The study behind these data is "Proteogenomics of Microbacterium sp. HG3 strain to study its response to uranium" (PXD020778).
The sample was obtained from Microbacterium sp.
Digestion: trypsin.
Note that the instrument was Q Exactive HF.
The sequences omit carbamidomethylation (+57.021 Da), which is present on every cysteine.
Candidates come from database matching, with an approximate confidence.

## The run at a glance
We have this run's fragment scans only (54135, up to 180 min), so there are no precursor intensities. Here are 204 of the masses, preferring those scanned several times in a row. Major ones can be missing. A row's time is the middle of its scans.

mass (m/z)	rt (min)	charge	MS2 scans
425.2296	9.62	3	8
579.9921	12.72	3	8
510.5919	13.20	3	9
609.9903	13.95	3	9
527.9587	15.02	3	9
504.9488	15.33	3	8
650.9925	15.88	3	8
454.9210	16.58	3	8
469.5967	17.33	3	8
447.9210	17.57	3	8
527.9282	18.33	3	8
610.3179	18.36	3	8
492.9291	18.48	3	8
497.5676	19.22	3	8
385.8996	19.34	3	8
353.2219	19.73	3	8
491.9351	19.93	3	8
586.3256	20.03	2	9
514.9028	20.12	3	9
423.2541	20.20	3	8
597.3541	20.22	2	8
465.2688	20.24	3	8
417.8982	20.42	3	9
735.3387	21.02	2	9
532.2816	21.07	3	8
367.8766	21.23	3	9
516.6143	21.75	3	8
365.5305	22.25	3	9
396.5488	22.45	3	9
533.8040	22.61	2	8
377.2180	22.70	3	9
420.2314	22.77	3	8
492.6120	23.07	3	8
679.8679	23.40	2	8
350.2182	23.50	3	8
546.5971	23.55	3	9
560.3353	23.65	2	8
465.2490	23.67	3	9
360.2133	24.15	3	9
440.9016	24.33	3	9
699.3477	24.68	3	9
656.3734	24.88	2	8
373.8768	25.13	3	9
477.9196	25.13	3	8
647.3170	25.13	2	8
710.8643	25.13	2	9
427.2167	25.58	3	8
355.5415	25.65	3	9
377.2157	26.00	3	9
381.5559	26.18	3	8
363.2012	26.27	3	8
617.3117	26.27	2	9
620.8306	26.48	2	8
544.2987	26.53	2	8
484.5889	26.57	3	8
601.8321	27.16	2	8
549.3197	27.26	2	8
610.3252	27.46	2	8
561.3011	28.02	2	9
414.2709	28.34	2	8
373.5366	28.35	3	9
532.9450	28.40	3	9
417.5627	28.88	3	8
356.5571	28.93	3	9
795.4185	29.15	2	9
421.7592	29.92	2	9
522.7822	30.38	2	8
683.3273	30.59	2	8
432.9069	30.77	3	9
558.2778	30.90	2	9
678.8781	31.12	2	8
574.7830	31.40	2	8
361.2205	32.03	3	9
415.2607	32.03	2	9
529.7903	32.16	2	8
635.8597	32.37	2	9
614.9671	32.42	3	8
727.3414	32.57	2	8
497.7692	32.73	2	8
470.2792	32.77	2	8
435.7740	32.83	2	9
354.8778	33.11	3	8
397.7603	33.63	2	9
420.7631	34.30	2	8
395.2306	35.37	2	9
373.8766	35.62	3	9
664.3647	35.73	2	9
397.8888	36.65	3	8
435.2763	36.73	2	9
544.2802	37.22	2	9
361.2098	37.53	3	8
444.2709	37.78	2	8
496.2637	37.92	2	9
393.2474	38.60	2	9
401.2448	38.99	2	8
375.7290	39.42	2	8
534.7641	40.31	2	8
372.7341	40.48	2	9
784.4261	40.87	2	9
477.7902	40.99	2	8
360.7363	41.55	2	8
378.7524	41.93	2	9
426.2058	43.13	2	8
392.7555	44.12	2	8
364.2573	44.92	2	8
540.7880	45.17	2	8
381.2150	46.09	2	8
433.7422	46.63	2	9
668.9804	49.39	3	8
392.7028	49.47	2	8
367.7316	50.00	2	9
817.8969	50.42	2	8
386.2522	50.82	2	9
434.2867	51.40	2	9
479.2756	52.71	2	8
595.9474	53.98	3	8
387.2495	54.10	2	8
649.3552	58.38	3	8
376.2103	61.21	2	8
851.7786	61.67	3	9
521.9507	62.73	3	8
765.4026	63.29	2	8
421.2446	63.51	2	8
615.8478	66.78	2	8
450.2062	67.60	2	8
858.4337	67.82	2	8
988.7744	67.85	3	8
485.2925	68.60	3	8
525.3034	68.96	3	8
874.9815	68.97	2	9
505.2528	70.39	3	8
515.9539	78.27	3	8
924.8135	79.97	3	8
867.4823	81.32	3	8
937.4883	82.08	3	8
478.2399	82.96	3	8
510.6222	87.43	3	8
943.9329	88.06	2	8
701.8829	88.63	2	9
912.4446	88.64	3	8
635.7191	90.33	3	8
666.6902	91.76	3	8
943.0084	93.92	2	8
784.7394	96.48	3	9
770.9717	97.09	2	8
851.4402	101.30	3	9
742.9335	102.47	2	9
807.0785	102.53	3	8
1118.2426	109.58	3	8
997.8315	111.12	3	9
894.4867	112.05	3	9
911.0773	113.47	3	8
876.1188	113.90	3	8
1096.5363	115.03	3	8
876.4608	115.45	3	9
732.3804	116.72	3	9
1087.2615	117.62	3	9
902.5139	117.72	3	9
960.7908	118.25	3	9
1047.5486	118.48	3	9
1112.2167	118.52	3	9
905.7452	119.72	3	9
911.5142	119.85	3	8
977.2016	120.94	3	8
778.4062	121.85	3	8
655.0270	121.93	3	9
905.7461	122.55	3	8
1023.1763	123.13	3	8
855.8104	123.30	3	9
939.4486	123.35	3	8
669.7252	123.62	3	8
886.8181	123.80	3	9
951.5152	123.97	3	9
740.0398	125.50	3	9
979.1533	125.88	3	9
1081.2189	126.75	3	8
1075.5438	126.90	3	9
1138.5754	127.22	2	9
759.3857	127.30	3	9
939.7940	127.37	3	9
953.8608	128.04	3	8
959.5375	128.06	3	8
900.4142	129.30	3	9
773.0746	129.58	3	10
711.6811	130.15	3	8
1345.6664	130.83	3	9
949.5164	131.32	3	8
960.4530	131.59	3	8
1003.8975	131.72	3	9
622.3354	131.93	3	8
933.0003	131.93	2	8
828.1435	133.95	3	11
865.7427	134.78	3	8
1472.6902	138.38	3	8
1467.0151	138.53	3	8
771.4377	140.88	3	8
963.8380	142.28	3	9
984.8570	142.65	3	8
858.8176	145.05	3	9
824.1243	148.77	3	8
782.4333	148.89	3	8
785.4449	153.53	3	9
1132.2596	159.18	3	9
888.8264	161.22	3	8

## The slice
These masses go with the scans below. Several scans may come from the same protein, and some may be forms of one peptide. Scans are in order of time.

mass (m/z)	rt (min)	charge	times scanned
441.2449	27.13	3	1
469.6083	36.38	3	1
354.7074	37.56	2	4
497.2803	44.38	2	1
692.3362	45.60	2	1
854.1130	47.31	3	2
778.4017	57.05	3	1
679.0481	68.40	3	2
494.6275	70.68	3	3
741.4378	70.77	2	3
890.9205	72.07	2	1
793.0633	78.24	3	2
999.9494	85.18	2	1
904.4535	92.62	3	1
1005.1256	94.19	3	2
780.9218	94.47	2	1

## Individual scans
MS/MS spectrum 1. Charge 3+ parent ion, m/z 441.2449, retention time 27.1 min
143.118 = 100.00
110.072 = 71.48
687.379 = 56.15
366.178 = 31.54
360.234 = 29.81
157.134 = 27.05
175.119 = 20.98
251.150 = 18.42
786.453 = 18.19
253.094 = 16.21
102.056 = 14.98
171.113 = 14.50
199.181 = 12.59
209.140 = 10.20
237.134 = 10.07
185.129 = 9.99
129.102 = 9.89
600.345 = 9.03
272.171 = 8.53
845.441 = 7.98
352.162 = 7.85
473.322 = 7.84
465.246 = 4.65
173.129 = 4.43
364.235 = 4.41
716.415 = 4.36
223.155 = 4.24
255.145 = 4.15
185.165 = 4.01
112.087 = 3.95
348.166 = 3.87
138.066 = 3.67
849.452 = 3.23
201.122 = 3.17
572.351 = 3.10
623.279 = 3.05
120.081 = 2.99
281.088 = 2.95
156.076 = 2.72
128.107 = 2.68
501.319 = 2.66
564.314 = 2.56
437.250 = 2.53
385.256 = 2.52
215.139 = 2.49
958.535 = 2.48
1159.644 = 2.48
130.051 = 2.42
Match: AVIDHVSGGTLPR (confidence 0.99)
Protein: Histidine phosphatase family protein (NMQ05_09240, A0ACD4B1A7, Microbacterium maritypicum)
Matched peaks:
mz,ion
110.072,imm(H)
112.087,imm(R-NH3)
143.118,a2
171.113,b2
175.119,y1
209.140,internal-HV-CO
215.139,internal-TL
237.134,internal-HV
253.094,internal-DH
255.145,y2-NH3
272.171,y2
352.162,internal-DHV
366.178,internal-IDH
385.256,y3
465.246,internal-VIDH
600.345,y6
687.379,y7
786.453,y8
Probably mixed in: LLHLENELGKR, 3+, precursor 441.26. Ions: y3 360.234, b3 364.235, y4 473.322, b7 849.452, y8 958.535

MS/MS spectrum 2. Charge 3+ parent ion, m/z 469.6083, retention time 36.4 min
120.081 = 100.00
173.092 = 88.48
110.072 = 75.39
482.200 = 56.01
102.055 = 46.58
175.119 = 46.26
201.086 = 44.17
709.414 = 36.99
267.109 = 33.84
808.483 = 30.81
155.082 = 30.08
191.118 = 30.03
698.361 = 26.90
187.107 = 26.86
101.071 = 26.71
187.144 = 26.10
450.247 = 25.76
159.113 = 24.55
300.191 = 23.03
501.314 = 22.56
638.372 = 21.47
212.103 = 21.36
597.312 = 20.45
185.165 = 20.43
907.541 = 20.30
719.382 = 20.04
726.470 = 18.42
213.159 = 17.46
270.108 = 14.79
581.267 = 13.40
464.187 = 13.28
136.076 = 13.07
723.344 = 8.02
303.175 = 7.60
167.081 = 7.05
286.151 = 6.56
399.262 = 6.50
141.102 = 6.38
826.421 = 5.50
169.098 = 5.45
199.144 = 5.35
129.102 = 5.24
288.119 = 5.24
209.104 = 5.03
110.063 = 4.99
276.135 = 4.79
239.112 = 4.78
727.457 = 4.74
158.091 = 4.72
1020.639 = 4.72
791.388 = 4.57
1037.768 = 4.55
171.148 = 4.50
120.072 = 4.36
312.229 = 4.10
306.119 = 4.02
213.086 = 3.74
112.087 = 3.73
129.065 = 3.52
Match: AESVIVVAHGGVIR (confidence 0.99)
Protein: Histidine phosphatase family protein (NMQ05_09240, A0ACD4B1A7, Microbacterium maritypicum)
Matched peaks:
mz,ion
102.055,imm(E)
110.072,imm(H)
112.087,imm(R-NH3)
158.091,y1-NH3
173.092,a2
175.119,y1
201.086,b2
270.108,b3-H2O
288.119,b3
300.191,internal-SVI
312.229,internal-VIV
399.262,internal-SVIV
501.314,y5
638.372,y6
709.414,y7
808.483,y8
907.541,y9
1020.639,y10
Probably mixed in: HETNVQTFFQR, 3+, precursor 469.57. Ions: b2 267.109, y2 303.175, y3 450.247, b4 482.200, b5 581.267, y4 597.312, y5 698.361, y6 826.421

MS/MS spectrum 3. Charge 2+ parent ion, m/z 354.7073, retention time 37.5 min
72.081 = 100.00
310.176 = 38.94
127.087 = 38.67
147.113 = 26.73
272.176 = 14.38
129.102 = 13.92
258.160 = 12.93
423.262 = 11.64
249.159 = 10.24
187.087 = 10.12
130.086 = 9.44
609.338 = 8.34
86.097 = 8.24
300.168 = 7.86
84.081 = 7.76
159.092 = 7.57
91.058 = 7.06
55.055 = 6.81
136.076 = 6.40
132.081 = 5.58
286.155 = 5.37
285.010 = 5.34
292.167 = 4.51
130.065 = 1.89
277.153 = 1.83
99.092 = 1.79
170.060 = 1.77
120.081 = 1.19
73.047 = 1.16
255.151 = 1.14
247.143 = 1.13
Match: unassigned

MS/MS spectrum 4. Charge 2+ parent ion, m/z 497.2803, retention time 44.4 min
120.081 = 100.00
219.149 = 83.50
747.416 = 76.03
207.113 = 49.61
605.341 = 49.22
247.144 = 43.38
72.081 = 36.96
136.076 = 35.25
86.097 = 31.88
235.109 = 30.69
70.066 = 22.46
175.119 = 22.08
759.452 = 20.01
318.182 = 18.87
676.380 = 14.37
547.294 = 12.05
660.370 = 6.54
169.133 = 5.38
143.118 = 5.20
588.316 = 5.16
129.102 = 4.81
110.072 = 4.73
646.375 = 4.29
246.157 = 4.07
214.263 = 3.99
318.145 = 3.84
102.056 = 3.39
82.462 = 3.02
Match: FVAAPGYLR (confidence 0.99)
Protein: Histidine phosphatase family protein (NMQ05_09240, A0ACD4B1A7, Microbacterium maritypicum)
Matched peaks:
mz,ion
70.066,imm(P)
72.081,imm(V)
86.097,imm(L/I)
120.081,imm(F)
136.076,imm(Y)
175.119,y1
219.149,a2
247.144,b2
318.145,internal-PGY
318.182,b3
588.316,y5-NH3
605.341,y5
676.380,y6
747.416,y7

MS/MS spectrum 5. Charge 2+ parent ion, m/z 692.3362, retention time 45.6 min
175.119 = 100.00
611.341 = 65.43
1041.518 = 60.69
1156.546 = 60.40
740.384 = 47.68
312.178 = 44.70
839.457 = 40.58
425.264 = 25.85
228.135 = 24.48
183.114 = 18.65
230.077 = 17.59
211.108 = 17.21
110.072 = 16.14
Match: LNDSDVEWLHR (confidence 0.99)
Protein: histidine kinase (F6W70_06040, A0AAD3X433, Microbacterium maritypicum)
Matched peaks:
mz,ion
110.072,imm(H)
175.119,y1
211.108,b2-NH3
228.135,b2
230.077,internal-ND
312.178,y2
425.264,y3
611.341,y4
740.384,y5
839.457,y6
1041.518,y8
1156.546,y9

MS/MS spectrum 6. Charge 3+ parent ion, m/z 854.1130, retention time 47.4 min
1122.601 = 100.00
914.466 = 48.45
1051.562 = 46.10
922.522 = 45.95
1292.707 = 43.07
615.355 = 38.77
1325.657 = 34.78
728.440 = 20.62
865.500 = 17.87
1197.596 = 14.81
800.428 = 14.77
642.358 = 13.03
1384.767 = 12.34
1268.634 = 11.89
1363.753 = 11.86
Match: ARAETLSAGGPGEAGIAEGHLQQALR (confidence 0.90)
Protein: LemA family protein (F6W70_05135, A0A4Y4B5M3, Microbacterium maritypicum)
Matched peaks:
mz,ion
615.355,y5
642.358,b6
728.440,y6
800.428,b8
865.500,y7
914.466,b10
922.522,y8
1051.562,y9
1122.601,y10
1197.596,b13
1268.634,b14
1292.707,y12
1325.657,b15
1363.753,y13

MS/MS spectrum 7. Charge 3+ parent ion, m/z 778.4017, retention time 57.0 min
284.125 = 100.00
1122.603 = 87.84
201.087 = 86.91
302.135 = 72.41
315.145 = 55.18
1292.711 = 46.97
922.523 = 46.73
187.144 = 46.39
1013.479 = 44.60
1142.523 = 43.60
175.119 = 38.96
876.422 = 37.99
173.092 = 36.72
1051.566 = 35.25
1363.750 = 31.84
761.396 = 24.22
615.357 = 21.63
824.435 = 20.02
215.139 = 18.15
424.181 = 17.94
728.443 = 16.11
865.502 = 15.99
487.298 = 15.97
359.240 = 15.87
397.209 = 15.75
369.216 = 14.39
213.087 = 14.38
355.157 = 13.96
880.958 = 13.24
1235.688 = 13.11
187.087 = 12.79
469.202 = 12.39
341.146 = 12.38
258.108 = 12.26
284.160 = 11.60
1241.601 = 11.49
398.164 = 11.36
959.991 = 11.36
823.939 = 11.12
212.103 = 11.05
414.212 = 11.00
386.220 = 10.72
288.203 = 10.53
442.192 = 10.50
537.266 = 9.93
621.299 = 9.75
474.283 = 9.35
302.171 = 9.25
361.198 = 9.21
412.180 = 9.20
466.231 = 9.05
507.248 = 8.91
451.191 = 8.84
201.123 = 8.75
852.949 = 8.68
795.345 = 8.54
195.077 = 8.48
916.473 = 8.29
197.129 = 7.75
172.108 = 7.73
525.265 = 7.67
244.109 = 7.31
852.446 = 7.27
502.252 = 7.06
Against scan 6, the neutral mass is about 227.13 Da lighter. Recurring here: that scan's y5, y6, y7, y8, y9, y10, y12 and y13.
Match: AETLSAGGPGEAGIAEGHLQQALR (confidence 0.99)
Protein: LemA family protein (F6W70_05135, A0A4Y4B5M3, Microbacterium maritypicum)
Matched peaks:
mz,ion
173.092,a2
175.119,y1
187.144,internal-TL-CO
197.129,internal-TL-H2O
201.087,b2
201.123,internal-LS
212.103,internal-GGP
215.139,internal-TL
258.108,internal-GEA
284.125,b3-H2O
284.160,internal-TLS-H2O
288.203,y2
302.135,b3
302.171,internal-TLS
341.146,internal-GPGE
359.240,y3
397.209,b4-H2O
487.298,y4
502.252,b5
525.265,internal-PGEAGI
615.357,y5
728.443,y6
823.939,y16²⁺
824.435,y16²⁺ iso1
852.446,y17²⁺
852.949,y17²⁺ iso1
865.502,y7
880.958,y18²⁺
916.473,y19²⁺
922.523,y8
959.991,y20²⁺
1051.566,y9
1122.603,y10
1235.688,y11
1292.711,y12
1363.750,y13

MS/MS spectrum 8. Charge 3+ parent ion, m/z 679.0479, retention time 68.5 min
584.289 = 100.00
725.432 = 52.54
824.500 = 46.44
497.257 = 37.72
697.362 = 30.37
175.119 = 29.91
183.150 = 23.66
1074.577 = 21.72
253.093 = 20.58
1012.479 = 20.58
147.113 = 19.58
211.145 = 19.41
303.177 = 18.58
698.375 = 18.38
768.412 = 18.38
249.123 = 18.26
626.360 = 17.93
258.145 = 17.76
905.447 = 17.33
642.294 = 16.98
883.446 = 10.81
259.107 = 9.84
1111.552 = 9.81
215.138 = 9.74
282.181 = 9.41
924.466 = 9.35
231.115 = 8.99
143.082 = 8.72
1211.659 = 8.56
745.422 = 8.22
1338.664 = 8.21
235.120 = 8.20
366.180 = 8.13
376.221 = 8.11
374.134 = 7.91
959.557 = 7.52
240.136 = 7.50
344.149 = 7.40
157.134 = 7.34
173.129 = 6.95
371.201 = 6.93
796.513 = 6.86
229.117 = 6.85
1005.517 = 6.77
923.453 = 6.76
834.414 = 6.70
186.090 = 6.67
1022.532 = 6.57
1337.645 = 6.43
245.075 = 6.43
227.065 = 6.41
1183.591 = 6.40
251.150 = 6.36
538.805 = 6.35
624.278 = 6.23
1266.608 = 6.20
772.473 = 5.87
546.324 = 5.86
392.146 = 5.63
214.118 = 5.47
Match: RVDAIAVVHDTLAQGLTQK (confidence 0.99)
Protein: histidine kinase (F6W70_06040, A0AAD3X433, Microbacterium maritypicum)
Matched peaks:
mz,ion
147.113,y1
258.145,y2-NH3
371.201,b3
376.221,y3
538.805,b10²⁺
546.324,y5
626.360,b6
725.432,b7
745.422,y7
824.500,b8
959.557,y9
1074.577,y10
1211.659,y11
Probably mixed in: EFDLHPLAVEDALSGHQR, 3+, precursor 678.67. Ions: y1 175.119, y2 303.177, b3 392.146, y4 497.257, y5 584.289, b5 642.294, y7 768.412, y9 1012.479, b9 1022.532, y10 1111.552, b11 1266.608, b12 1337.645

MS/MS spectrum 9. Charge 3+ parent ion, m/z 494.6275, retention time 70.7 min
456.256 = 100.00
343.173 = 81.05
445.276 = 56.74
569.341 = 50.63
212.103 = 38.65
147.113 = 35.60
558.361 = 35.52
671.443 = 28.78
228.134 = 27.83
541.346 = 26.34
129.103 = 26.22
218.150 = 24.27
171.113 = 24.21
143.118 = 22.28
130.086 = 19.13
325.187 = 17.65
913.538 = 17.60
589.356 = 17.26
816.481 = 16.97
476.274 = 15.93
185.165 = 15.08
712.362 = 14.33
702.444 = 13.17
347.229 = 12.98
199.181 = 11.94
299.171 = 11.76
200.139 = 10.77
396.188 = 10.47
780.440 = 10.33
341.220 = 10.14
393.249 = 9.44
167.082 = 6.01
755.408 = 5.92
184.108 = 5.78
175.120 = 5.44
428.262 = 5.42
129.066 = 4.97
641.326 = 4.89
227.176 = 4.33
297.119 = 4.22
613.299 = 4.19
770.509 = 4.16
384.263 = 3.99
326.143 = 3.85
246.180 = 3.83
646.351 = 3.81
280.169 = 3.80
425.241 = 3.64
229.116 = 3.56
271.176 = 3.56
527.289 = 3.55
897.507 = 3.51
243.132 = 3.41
Match: RADLIPNLIETVK (confidence 0.85); alternatively RADLLPNLIETVK (confidence 0.10)
The sequence fits with Ile and with Leu.
Protein: LemA family protein (F6W70_05135, A0A4Y4B5M3, Microbacterium maritypicum)
Matched peaks, assuming the first:
mz,ion
129.103,y1-H2O
130.086,y1-NH3
147.113,y1
184.108,internal-PN-CO
199.181,internal-LI-CO
200.139,internal-NL-CO
212.103,internal-PN
227.176,internal-LI
228.134,internal-NL
243.132,internal-IE
246.180,y2
325.187,b6-NH3²⁺
326.143,b3-NH3
341.220,internal-NLI
343.173,b3
347.229,y3
428.262,a4
456.256,b4
476.274,y4
541.346,a5
569.341,b5
589.356,y5
702.444,y6
780.440,b7
816.481,y7
913.538,y8
Probably mixed in: VAVEQGGAVLLGGLAK, 3+, precursor 494.63. Ions: b2 171.113, y2 218.150, y5 445.276, y6 558.361, b7 641.326, y7 671.443, b8 712.362

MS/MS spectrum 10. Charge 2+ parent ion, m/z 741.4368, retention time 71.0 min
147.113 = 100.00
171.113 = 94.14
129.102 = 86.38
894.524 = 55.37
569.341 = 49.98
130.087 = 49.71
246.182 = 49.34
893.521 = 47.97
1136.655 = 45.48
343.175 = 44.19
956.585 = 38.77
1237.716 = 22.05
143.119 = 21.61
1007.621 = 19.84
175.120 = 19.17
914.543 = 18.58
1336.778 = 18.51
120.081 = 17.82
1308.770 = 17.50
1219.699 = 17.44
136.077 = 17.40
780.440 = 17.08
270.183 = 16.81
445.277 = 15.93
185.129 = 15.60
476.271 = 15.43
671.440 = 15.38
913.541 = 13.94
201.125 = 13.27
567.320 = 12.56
Same neutral mass as scan 9, at another charge and at about the same time. Recurring here: that scan's b3, b5, b7, y1, y2, y4 and y8.
Match: RADLIPNLIETVK (confidence 0.85); alternatively RADLLPNLIETVK (confidence 0.10)
The sequence fits with Ile and with Leu.
Protein: LemA family protein (F6W70_05135, A0A4Y4B5M3, Microbacterium maritypicum)
Matched peaks, assuming the first:
mz,ion
129.102,y1-H2O
130.087,y1-NH3
147.113,y1
201.125,internal-TV
246.182,y2
343.175,b3
476.271,y4
569.341,b5
780.440,b7
893.521,b8
913.541,y8
1237.716,y11-NH3

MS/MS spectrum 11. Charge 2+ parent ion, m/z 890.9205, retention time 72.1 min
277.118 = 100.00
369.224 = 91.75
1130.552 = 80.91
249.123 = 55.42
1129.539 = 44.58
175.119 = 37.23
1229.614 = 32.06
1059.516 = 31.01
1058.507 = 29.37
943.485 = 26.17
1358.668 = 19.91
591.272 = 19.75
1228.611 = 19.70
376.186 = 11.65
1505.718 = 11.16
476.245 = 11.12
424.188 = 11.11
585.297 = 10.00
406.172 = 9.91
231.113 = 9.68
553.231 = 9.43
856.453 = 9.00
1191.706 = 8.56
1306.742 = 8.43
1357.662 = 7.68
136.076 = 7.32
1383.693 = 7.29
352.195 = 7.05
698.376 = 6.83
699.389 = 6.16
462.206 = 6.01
Match: EFFEVADSSAISEPPR (confidence 0.99)
Protein: LemA family protein (F6W70_05135, A0A4Y4B5M3, Microbacterium maritypicum)
Matched peaks:
mz,ion
175.119,y1
249.123,a2
277.118,b2
352.195,y3-NH3
369.224,y3
376.186,internal-FEV
406.172,b3-H2O
424.188,b3
553.231,b4
585.297,y5
698.376,y6
856.453,y8
943.485,y9
1058.507,y10
1059.516,y10 iso1
1129.539,y11
1228.611,y12
1357.662,y13

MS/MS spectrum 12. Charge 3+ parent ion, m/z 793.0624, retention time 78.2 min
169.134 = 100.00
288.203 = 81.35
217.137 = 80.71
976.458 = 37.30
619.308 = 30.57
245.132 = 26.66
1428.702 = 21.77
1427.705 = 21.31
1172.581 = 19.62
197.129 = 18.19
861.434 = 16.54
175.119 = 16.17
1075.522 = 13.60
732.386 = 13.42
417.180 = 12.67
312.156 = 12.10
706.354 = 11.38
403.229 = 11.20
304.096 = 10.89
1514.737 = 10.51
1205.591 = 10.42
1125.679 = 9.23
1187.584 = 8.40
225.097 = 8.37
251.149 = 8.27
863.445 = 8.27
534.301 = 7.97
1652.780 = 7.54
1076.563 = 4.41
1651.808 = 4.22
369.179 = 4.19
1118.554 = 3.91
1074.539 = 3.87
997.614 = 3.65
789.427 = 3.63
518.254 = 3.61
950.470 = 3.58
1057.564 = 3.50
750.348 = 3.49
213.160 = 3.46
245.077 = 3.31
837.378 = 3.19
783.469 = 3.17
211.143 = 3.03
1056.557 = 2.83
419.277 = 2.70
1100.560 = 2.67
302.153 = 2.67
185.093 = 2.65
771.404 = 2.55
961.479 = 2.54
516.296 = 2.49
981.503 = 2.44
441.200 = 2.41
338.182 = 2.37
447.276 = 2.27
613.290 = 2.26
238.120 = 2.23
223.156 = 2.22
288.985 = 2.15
Match: IMGDPVLHSPASPVEEITDDVR (confidence 0.99)
Protein: a variant or close relative of Peptide deformylase (def, A0ACD4BAC2, Microbacterium maritypicum)
Matched peaks:
mz,ion
175.119,y1
217.137,a2
245.132,b2
302.153,b3
304.096,internal-MGD
312.156,internal-DPV
338.182,internal-LHS
369.179,internal-GDPV
417.180,b4
534.301,internal-PVLHS
613.290,b6
863.445,b8
950.470,b9
976.458,y8
1075.522,y9
1100.560,b11-H2O
1118.554,b11
1172.581,y10
1187.584,b12-H2O
1205.591,b12
1427.705,y13
1428.702,y13 iso1
1514.737,y14
1651.808,y15

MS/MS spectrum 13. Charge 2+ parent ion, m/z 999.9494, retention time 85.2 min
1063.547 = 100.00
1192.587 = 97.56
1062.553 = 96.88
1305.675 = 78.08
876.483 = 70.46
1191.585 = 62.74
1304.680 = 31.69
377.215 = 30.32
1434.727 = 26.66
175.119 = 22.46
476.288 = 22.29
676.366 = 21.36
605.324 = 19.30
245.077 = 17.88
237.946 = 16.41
Match: MGFDDELEGESLAEVTTR (confidence 0.99)
Protein: histidine kinase (F6W70_06040, A0AAD3X433, Microbacterium maritypicum)
Matched peaks:
mz,ion
175.119,y1
245.077,internal-DE
377.215,y3
476.288,y4
605.324,y5
676.366,y6
876.483,y8
1062.553,y10
1191.585,y11
1304.680,y12

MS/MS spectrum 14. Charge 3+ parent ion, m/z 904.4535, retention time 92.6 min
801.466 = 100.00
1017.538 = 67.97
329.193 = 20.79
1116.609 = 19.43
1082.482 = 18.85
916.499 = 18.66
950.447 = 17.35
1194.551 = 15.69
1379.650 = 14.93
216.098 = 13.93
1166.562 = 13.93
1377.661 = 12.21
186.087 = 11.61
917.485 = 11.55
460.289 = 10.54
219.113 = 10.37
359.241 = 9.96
Match: YRPEAFGEMIGQSQVTDPLMTALR via the M+1 peak (confidence 0.90)
Matched peaks:
mz,ion
186.087,internal-GQ
216.098,internal-QS
219.113,internal-AF
359.241,y3
460.289,y4
801.466,y7
916.499,y8
950.447,b8
1017.538,y9
1116.609,y10
1166.562,a10
1194.551,b10
1379.650,b12

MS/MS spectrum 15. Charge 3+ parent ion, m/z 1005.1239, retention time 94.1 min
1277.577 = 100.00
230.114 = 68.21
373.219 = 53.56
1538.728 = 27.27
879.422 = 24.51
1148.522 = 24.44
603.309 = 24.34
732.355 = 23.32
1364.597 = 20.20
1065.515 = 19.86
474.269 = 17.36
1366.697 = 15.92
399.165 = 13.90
Match: TQVQGAFESAEIVDSSSPDWFEETPTR (confidence 0.85); alternatively TQVQGAFDSAEIIDSSSPDWFEETPTR (confidence 0.05)
Different peptides fit this precursor.
Protein: histidine kinase (F6W70_06040, A0AAD3X433, Microbacterium maritypicum)
Matched peaks, assuming the first:
mz,ion
230.114,b2
373.219,y3
399.165,internal-PDW
474.269,y4
603.309,y5
732.355,b7
879.422,y7
1065.515,y8
1148.522,b11
1277.577,y10
1364.597,y11

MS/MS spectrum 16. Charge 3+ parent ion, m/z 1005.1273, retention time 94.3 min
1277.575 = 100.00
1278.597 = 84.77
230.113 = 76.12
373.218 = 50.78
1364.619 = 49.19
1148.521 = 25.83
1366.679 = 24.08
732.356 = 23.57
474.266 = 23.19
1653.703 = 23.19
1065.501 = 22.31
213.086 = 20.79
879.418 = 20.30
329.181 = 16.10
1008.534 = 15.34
The same precursor as scan 15 and at about the same time. Shared peaks include that scan's b2, b11, y3, y4, y7, y8, y10 and y11.
Match: TQVQGAFESAEIVDSSSPDWFEETPTR (confidence 0.85); alternatively TQVQGAFDSAEIIDSSSPDWFEETPTR (confidence 0.05)
Different peptides fit this precursor.
Protein: histidine kinase (F6W70_06040, A0AAD3X433, Microbacterium maritypicum)
Matched peaks, assuming the first:
mz,ion
213.086,b2-NH3
230.113,b2
329.181,b3
373.218,y3
474.266,y4
879.418,y7
1065.501,y8
1148.521,b11
1277.575,y10
1364.619,y11
1653.703,y14

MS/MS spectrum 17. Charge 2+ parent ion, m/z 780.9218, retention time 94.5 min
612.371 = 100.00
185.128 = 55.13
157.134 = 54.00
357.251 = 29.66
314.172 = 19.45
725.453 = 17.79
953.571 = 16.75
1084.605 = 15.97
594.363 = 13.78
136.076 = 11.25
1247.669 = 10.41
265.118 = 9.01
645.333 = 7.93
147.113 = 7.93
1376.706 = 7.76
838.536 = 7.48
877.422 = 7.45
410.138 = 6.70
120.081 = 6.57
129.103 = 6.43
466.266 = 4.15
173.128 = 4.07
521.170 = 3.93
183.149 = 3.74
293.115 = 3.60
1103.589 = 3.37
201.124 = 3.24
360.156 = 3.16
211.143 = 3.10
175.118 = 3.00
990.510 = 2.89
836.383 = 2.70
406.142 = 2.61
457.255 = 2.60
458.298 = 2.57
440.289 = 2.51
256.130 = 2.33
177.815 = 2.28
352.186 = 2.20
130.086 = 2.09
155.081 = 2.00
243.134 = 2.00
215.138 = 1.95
Match: ALEYMDLIPGTPLK (confidence 0.99)
Matched peaks:
mz,ion
129.103,y1-H2O
130.086,y1-NH3
136.076,imm(Y)
147.113,y1
155.081,internal-PG
157.134,a2
183.149,internal-IP-CO
185.128,b2
211.143,internal-IP
215.138,internal-LE-CO
243.134,internal-LE
256.130,internal-PGT
265.118,internal-EY-CO
293.115,internal-EY
314.172,b3
357.251,y3
360.156,internal-MDL
410.138,internal-YMD
440.289,y4-H2O
458.298,y4
466.266,internal-PGTPL
594.363,y6-H2O
612.371,y6
725.453,y7
836.383,b7
838.536,y8
953.571,y9
1084.605,y10
1247.669,y11
1376.706,y12

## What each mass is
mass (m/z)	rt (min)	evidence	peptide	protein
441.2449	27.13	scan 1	AVIDHVSGGTLPR	Histidine phosphatase family protein (A0ACD4B1A7)
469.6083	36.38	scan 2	AESVIVVAHGGVIR	Histidine phosphatase family protein (A0ACD4B1A7)
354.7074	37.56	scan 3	unassigned	-
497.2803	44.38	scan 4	FVAAPGYLR	Histidine phosphatase family protein (A0ACD4B1A7)
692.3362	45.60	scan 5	LNDSDVEWLHR	histidine kinase (A0AAD3X433)
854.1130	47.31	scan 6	ARAETLSAGGPGEAGIAEGHLQQALR	LemA family protein (A0A4Y4B5M3)
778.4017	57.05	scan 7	AETLSAGGPGEAGIAEGHLQQALR	LemA family protein (A0A4Y4B5M3)
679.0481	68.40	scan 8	RVDAIAVVHDTLAQGLTQK	histidine kinase (A0AAD3X433)
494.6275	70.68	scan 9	RADLIPNLIETVK	LemA family protein (A0A4Y4B5M3)
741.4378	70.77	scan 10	RADLIPNLIETVK	LemA family protein (A0A4Y4B5M3)
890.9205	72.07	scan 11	EFFEVADSSAISEPPR	LemA family protein (A0A4Y4B5M3)
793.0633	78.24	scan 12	IMGDPVLHSPASPVEEITDDVR	a variant or close relative of def
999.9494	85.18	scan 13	MGFDDELEGESLAEVTTR	histidine kinase (A0AAD3X433)
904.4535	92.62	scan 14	YRPEAFGEMIGQSQVTDPLMTALR via the M+1 peak	-
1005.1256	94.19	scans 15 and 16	TQVQGAFESAEIVDSSSPDWFEETPTR	histidine kinase (A0AAD3X433)
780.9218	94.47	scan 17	ALEYMDLIPGTPLK	-

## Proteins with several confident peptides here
- Scans 1, 2 and 4: 3 peptides of Histidine phosphatase family protein (NMQ05_09240, A0ACD4B1A7, Microbacterium maritypicum). These scans cover residues 140-166 and 179-187 of its 195 residues.
- Scans 5, 8, 13, 15 and 16: 4 peptides of histidine kinase (F6W70_06040, A0AAD3X433, Microbacterium maritypicum). These scans cover residues 14-24, 81-107, 208-225 and 338-356 of its 494 residues.
- Scans 6, 7, 9, 10 and 11: 4 peptides of LemA family protein (F6W70_05135, A0A4Y4B5M3, Microbacterium maritypicum). These scans cover residues 49-61, 77-102 and 170-185 of its 188 residues.